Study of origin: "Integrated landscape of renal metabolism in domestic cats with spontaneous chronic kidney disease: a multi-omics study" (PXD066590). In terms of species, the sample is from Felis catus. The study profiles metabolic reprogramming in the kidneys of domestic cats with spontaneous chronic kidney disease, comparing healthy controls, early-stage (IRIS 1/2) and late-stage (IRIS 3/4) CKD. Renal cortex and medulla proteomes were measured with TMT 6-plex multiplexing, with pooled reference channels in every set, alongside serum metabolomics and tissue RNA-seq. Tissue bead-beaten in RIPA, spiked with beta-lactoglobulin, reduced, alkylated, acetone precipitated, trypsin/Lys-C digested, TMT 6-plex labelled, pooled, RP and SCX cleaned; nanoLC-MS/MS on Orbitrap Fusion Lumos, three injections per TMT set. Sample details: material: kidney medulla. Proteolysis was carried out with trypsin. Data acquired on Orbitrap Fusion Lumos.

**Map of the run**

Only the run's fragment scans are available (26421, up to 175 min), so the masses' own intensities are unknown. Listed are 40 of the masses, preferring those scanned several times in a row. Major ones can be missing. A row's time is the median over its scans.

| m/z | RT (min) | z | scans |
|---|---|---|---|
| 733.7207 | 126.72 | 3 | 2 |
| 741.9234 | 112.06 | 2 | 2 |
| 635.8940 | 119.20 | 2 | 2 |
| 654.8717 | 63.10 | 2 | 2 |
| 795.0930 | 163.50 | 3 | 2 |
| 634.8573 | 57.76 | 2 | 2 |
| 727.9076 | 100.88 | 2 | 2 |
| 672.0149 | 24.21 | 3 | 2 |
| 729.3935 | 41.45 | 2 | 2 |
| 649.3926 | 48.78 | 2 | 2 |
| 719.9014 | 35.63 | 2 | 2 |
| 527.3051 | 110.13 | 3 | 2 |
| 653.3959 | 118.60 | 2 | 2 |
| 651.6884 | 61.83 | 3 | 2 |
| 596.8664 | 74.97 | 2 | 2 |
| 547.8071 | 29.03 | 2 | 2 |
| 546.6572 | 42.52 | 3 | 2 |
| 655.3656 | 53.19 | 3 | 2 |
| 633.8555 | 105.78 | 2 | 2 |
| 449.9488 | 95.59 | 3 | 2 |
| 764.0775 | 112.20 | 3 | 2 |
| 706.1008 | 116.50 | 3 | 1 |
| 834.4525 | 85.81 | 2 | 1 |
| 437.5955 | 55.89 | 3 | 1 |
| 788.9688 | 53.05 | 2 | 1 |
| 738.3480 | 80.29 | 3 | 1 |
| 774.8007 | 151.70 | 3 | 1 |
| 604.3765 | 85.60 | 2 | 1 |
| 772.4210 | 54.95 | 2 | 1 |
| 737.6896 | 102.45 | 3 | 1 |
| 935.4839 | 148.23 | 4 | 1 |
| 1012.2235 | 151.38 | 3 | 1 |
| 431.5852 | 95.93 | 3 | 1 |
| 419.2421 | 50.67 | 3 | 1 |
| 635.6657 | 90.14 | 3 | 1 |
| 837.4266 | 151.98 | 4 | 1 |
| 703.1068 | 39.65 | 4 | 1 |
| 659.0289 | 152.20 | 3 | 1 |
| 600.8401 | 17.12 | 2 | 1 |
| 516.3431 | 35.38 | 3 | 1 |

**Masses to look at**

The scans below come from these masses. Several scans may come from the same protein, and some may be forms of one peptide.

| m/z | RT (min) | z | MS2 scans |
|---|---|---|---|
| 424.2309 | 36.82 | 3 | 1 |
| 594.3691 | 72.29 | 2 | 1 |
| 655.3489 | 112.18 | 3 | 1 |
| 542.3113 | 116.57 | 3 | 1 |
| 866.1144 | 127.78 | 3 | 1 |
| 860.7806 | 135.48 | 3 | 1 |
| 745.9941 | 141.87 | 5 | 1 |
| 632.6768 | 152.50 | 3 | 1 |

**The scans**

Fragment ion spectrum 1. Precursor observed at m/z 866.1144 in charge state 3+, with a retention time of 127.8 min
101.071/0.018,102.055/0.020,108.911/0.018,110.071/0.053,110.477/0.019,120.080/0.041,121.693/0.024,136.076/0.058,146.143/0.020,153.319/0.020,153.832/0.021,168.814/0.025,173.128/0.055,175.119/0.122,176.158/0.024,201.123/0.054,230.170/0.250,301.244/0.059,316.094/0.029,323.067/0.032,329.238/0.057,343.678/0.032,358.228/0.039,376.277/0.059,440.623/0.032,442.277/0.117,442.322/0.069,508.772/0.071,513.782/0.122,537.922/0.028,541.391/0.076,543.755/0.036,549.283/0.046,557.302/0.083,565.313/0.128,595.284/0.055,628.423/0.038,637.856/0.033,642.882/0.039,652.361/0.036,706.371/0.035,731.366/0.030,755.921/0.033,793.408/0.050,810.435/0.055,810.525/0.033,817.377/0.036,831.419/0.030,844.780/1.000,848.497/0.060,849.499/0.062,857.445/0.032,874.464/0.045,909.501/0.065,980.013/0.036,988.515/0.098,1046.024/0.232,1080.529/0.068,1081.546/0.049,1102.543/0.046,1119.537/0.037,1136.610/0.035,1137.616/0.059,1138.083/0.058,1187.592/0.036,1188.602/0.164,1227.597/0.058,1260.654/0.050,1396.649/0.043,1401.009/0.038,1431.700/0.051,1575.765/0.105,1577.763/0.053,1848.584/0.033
Peptide: [+229.1629]-VLVSLSAGGRDEGNYLDDALM[+15.9949]R (confident, 99%)
Source protein: Annexin (ANXA5, A0ABI7ZFW7)
Fragment assignments: 844.780 precursor-64^3+; 230.170 intact tag; 1046.024 b18^2+; 175.119 y1; 442.277 y4-64; 988.515 b17^2+; 557.302 y5-64; 541.391 b3; 442.322 b2; 301.244 a1; 1138.083 b20^2+; 136.076 Y immonium; 329.238 b1; 1081.546 b19^2+; 874.464 b15^2+; 642.882 b11^2+; 628.423 b4; 1119.537 y10-64; 980.013 b17-17^2+; 810.525 b6-18; 102.055 E immonium

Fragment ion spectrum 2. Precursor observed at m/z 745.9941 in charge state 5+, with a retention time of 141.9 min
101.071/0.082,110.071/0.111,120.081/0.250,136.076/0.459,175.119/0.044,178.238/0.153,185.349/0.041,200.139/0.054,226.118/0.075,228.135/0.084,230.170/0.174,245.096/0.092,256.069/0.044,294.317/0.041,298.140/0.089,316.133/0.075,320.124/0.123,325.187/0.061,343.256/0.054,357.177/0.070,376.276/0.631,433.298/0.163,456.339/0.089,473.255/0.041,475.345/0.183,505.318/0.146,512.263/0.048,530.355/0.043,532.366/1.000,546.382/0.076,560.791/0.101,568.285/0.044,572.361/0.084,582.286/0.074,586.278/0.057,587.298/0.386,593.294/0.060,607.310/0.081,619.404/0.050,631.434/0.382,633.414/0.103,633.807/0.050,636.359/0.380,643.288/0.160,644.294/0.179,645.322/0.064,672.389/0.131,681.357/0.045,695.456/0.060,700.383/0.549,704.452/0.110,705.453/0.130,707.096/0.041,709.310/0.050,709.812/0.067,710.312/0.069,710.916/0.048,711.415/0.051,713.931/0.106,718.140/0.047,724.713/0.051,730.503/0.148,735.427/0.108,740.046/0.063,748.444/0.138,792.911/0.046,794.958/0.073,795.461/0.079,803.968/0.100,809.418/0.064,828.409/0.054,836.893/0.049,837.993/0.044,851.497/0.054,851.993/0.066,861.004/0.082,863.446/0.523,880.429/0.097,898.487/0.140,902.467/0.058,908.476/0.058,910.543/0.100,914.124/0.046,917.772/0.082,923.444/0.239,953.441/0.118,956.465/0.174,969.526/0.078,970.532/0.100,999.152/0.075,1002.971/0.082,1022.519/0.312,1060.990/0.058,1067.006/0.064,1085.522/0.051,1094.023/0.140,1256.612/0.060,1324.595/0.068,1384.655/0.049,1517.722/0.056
Peptide: [+229.1629]-GGENIYPAELEDFFHTHPQVQEVQVVGVK[+229.1629] with an M+1 precursor (confident, 99%)
Source protein: Medium-chain acyl-CoA ligase ACSF2, mitochondrial (ACSF2, A0ABI8ACU1)
Fragment assignments: 532.366 y3; 376.276 y1; 700.383 b5; 863.446 b6; 136.076 Y immonium; 587.298 b4; 631.434 y4; 120.081 F immonium; 923.444 b22^3+; 475.345 y2; 230.170 intact tag; 956.465 b23^3+; 730.503 y5; 1094.023 b17^2+; 672.389 a5; 110.071 H immonium; 880.429 b21^3+; 298.140 PAE internal; 228.135 NI internal; 101.071 Q immonium; 999.152 b24^3+; 226.118 PQ internal; 582.286 PQVQE internal; 357.177 ENI internal; 325.187 PQV internal; 1517.722 b12; 200.139 NI-28 internal; 1384.655 b22^2+; 681.357 PQVQEV internal; 473.255 b3

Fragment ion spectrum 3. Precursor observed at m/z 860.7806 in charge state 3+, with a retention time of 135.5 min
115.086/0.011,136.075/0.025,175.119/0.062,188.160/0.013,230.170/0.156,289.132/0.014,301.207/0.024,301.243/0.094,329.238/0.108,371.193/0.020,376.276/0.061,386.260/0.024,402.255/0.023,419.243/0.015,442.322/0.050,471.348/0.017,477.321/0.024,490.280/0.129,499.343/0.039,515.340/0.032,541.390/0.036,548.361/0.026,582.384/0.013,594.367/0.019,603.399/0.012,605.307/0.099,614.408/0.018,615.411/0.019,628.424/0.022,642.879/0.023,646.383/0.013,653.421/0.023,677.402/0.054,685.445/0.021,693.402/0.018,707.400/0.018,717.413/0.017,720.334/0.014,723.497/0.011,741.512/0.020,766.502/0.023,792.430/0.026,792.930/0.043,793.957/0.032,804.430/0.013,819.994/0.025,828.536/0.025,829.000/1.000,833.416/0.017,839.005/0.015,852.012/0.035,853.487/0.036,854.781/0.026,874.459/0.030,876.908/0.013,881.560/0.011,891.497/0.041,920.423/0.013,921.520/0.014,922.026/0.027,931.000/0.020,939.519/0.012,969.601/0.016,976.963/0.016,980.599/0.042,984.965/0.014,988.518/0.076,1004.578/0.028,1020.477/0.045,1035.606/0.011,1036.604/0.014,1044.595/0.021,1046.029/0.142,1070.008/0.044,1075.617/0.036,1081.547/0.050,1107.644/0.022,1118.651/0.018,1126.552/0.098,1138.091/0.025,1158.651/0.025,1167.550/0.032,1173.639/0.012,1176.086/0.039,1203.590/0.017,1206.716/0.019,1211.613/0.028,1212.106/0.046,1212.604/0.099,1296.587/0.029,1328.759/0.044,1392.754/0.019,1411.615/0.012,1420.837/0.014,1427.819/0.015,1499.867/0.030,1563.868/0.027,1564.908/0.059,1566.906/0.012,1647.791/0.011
Relative to scan 1, this peptide measures about 16.00 Da lighter. The peaks in common include scan 1's b4, b11^2+, b15^2+, b17^2+, b18^2+, b19^2+, b20^2+ and y1.
Peptide: [+229.1629]-VLVSLSAGGRDEGNYLDDALMR (confident, 99%)
Source protein: Annexin (ANXA5, A0ABI7ZFW7)
Fragment assignments: 230.170 intact tag; 1046.029 b18^2+; 490.280 y4; 329.238 b1; 605.307 y5; 1126.552 y21^2+; 301.243 a1; 988.518 b17^2+; 175.119 y1; 442.322 b2; 1081.547 b19^2+; 1020.477 y19^2+; 1070.008 y20^2+; 792.930 b14^2+; 541.390 b3; 1167.550 y10; 874.459 b15^2+; 1296.587 y11; 854.781 precursor-18^3+; 1138.091 b20^2+; 828.536 b6; 136.075 Y immonium; 642.879 b11^2+; 628.424 b4; 741.512 b5; 931.000 b16^2+; 707.400 b12^2+; 833.416 y7; 976.963 y18^2+; 419.243 y3; 289.132 y2-17; 720.334 y6; 920.423 y17^2+; 876.908 y16^2+; 1411.615 y12; 881.560 b7-18; 723.497 b5-18

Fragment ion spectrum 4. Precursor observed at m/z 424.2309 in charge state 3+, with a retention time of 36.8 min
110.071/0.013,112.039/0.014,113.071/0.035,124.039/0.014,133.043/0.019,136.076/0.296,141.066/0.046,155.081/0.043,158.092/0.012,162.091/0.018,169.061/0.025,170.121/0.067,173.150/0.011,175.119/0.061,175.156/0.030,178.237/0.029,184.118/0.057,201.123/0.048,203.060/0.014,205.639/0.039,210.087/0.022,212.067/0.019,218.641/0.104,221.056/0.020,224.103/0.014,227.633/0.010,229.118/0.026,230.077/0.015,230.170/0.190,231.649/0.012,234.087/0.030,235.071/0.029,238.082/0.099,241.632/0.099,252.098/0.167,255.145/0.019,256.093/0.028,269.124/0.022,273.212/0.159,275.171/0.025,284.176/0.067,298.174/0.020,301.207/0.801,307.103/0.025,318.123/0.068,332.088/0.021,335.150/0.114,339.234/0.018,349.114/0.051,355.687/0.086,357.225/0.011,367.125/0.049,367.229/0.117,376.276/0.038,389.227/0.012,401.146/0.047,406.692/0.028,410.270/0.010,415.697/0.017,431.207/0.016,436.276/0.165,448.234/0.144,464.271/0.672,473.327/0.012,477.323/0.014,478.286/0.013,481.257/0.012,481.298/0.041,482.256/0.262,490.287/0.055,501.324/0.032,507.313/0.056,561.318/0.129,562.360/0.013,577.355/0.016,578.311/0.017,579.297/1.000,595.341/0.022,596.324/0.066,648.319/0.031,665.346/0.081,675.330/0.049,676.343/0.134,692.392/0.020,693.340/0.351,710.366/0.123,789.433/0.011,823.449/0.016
Peptide: [+229.1629]-HDLDLIC[+57.0215]R (confident, 99%)
Source protein: Serine/threonine-protein phosphatase (PPP1CA, A0ABI8A5X5)
Fragment assignments: 482.256 b2; 230.170 intact tag; 448.234 y3; 676.343 y5; 561.318 y4; 710.366 b4; 367.229 b1; 335.150 y2; 241.632 b2^2+; 355.687 b4^2+; 318.123 y2-17; 175.119 y1; 184.118 b1^2+; 595.341 b3; 298.174 b3^2+; 133.043 C(cam) immonium; 339.234 a1; 431.207 y3-17; 823.449 b5; 110.071 H immonium; 158.092 y1-17; 789.433 y6

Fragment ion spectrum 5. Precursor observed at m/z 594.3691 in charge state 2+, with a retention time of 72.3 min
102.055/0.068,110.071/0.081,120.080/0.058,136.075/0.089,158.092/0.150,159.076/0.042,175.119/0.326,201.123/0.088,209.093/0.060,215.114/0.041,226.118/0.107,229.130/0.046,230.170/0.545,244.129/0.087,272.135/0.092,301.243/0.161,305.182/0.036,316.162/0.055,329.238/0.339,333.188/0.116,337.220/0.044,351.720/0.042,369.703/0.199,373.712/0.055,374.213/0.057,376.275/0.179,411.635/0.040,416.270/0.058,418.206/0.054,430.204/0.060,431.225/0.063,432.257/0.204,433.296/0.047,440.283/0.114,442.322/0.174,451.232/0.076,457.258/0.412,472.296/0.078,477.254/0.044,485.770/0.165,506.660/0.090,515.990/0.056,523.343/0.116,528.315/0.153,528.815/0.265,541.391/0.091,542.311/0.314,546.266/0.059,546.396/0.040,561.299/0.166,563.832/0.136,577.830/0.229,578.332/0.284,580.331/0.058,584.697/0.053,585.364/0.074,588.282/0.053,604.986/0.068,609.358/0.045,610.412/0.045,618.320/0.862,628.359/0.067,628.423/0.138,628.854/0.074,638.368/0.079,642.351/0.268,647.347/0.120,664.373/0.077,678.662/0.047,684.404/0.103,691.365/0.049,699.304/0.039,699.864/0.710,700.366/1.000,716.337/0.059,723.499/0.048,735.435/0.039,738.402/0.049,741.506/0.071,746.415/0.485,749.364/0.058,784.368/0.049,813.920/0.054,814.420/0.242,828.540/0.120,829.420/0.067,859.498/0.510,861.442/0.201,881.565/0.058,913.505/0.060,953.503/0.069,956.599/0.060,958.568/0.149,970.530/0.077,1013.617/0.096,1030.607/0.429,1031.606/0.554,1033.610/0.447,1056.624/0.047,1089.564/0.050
Compared with scan 3, the neutral mass is about 1392.60 Da lighter. Recurring here: scan 3's b1, b2, b3, b4, b5, b6 and y1. Shifted by that mass, divided by the ion's charge: scan 3's y20^2+ to 373.712 (y8^2+ here).
Peptide: [+229.1629]-VLVSLSAGGR (confident, 99%)
Source protein: Annexin (ANXA5, A0ABI7ZFW7)
Fragment assignments: 230.170 intact tag; 859.498 y9; 746.415 y8; 329.238 b1; 175.119 y1; 442.322 b2; 301.243 a1; 158.092 y1-17; 628.423 b4; 647.347 y7; 828.540 b6; 1013.617 b9; 272.135 y3-17; 541.391 b3; 585.364 precursor-18^2+; 741.506 b5; 430.204 y5-17; 956.599 b8; 881.565 b7-18; 373.712 y8^2+; 723.499 b5-18; 610.412 b4-18; 215.114 y2-17

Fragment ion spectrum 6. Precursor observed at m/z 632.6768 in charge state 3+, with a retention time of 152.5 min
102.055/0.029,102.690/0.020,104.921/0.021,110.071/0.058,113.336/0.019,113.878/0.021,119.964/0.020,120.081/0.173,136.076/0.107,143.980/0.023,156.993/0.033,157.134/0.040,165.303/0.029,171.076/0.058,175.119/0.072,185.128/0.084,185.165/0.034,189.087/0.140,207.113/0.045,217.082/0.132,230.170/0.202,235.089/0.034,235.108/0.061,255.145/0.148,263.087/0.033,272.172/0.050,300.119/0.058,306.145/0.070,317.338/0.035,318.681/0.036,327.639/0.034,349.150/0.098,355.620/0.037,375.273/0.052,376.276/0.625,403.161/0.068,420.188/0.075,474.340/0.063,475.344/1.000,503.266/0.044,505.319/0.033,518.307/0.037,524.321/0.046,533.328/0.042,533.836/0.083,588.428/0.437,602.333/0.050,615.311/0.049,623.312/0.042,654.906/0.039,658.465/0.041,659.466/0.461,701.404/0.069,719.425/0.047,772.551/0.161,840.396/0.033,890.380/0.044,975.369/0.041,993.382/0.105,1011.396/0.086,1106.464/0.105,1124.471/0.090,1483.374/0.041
Peptide: SETSGSFEDALLAIVK[+229.1629] (fairly confident, 90%)
Source protein: Annexin (ANXA5, A0ABI7ZFW7)
Fragment assignments: 475.344 y2; 376.276 y1; 659.466 y4; 588.428 y3; 230.170 intact tag; 120.081 F immonium; 772.551 y5; 189.087 a2; 217.082 b2; 993.382 b10-18; 1106.464 b11-18; 1124.471 b11; 1011.396 b10; 185.128 AL internal; 235.108 SF internal; 300.119 b3-18; 207.113 SF-28 internal; 157.134 AL-28 internal; 102.055 E immonium

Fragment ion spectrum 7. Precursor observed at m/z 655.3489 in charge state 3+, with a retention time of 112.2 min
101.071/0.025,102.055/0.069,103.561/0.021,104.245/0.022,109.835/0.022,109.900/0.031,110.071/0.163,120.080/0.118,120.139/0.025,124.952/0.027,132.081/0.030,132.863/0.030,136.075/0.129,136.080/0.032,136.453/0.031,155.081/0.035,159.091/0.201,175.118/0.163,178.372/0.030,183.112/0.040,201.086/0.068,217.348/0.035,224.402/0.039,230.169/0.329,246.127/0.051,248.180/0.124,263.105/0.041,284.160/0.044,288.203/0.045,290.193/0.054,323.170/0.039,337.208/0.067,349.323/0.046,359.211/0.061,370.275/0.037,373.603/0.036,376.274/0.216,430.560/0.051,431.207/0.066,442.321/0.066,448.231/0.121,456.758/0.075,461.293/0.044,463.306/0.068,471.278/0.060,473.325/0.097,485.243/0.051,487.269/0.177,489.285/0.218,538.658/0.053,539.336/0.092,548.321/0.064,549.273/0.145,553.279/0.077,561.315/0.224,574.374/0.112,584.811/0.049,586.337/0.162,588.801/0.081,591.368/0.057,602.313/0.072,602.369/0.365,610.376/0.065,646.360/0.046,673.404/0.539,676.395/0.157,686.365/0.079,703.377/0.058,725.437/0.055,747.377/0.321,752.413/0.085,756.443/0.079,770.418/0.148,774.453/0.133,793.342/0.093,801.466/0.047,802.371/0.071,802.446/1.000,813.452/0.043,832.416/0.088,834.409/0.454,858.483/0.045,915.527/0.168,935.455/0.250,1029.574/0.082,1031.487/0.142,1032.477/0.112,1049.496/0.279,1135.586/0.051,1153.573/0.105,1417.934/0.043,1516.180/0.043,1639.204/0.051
Peptide: [+229.1629]-TGTLAELNTSGELC[+57.0215]IR (confident, 99%)
Source protein: Medium-chain acyl-CoA ligase ACSF2, mitochondrial (ACSF2, A0ABI8ACU1)
Fragment assignments: 802.446 b6; 673.404 b5; 834.409 y7; 602.369 b4; 230.169 intact tag; 747.377 y6; 1049.496 y9; 935.455 y8; 561.315 y4; 489.285 b3; 915.527 b7; 175.118 y1; 1031.487 y9-18; 774.453 a6; 448.231 y3; 1032.477 y9-17; 574.374 a4; 1029.574 b8; 102.055 E immonium; 201.086 AE internal; 431.207 y3-17; 471.278 b3-18; 288.203 y2; 461.293 a3

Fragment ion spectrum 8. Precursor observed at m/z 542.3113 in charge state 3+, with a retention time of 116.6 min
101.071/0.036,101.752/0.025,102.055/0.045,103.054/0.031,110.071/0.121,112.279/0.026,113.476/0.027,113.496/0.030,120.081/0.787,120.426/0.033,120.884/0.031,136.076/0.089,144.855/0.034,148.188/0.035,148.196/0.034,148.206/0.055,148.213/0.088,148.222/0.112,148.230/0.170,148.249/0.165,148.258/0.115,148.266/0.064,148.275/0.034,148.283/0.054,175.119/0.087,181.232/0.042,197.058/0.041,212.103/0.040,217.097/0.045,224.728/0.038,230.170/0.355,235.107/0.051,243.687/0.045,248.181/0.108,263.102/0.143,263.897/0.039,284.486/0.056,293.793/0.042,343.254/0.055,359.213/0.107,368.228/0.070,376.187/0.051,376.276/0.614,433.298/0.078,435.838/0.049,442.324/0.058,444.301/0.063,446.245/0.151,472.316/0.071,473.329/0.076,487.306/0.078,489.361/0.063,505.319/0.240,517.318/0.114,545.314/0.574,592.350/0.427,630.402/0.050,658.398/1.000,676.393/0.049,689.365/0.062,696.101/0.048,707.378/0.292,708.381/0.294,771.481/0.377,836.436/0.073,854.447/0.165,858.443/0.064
Peptide: [+229.1629]-ESVLLFDSEK[+229.1629] (confident, 99%)
Source protein: Aminopeptidase (ERAP1, A0ABI7WVQ6)
Fragment assignments: 658.398 b4; 120.081 F immonium; 376.276 y1; 545.314 b3; 592.350 y3; 771.481 b5; 230.170 intact tag; 707.378 y4; 505.319 y2; 854.447 y5; 446.245 b2; 263.102 FD internal; 517.318 a3; 359.213 b1; 487.306 y2-18; 836.436 y5-18; 689.365 y4-18; 235.107 FD-28 internal; 376.187 LFD internal; 630.402 a4; 102.055 E immonium

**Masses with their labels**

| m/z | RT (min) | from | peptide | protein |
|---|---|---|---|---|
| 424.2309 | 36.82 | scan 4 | [+229.1629]-HDLDLIC[+57.0215]R | PPP1CA |
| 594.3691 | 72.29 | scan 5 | [+229.1629]-VLVSLSAGGR | ANXA5 |
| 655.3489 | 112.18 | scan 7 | [+229.1629]-TGTLAELNTSGELC[+57.0215]IR | ACSF2 |
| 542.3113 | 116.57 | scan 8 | [+229.1629]-ESVLLFDSEK[+229.1629] | ERAP1 |
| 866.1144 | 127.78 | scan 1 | [+229.1629]-VLVSLSAGGRDEGNYLDDALM[+15.9949]R | ANXA5 |
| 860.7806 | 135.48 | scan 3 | [+229.1629]-VLVSLSAGGRDEGNYLDDALMR | ANXA5 |
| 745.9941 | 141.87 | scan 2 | [+229.1629]-GGENIYPAELEDFFHTHPQVQEVQVVGVK[+229.1629] with an M+1 precursor | ACSF2 |
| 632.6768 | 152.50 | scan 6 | SETSGSFEDALLAIVK[+229.1629] | ANXA5 |

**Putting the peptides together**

- Scans 1, 3, 5 and 6: 3 peptides of Annexin (ANXA5, A0ABI7ZFW7). These scans cover residues 172-193 and 247-262 of its 340 residues.
- Scans 2 and 7: 2 peptides of Medium-chain acyl-CoA ligase ACSF2, mitochondrial (ACSF2, A0ABI8ACU1). These scans cover residues 449-464 and 516-544 of its 615 residues.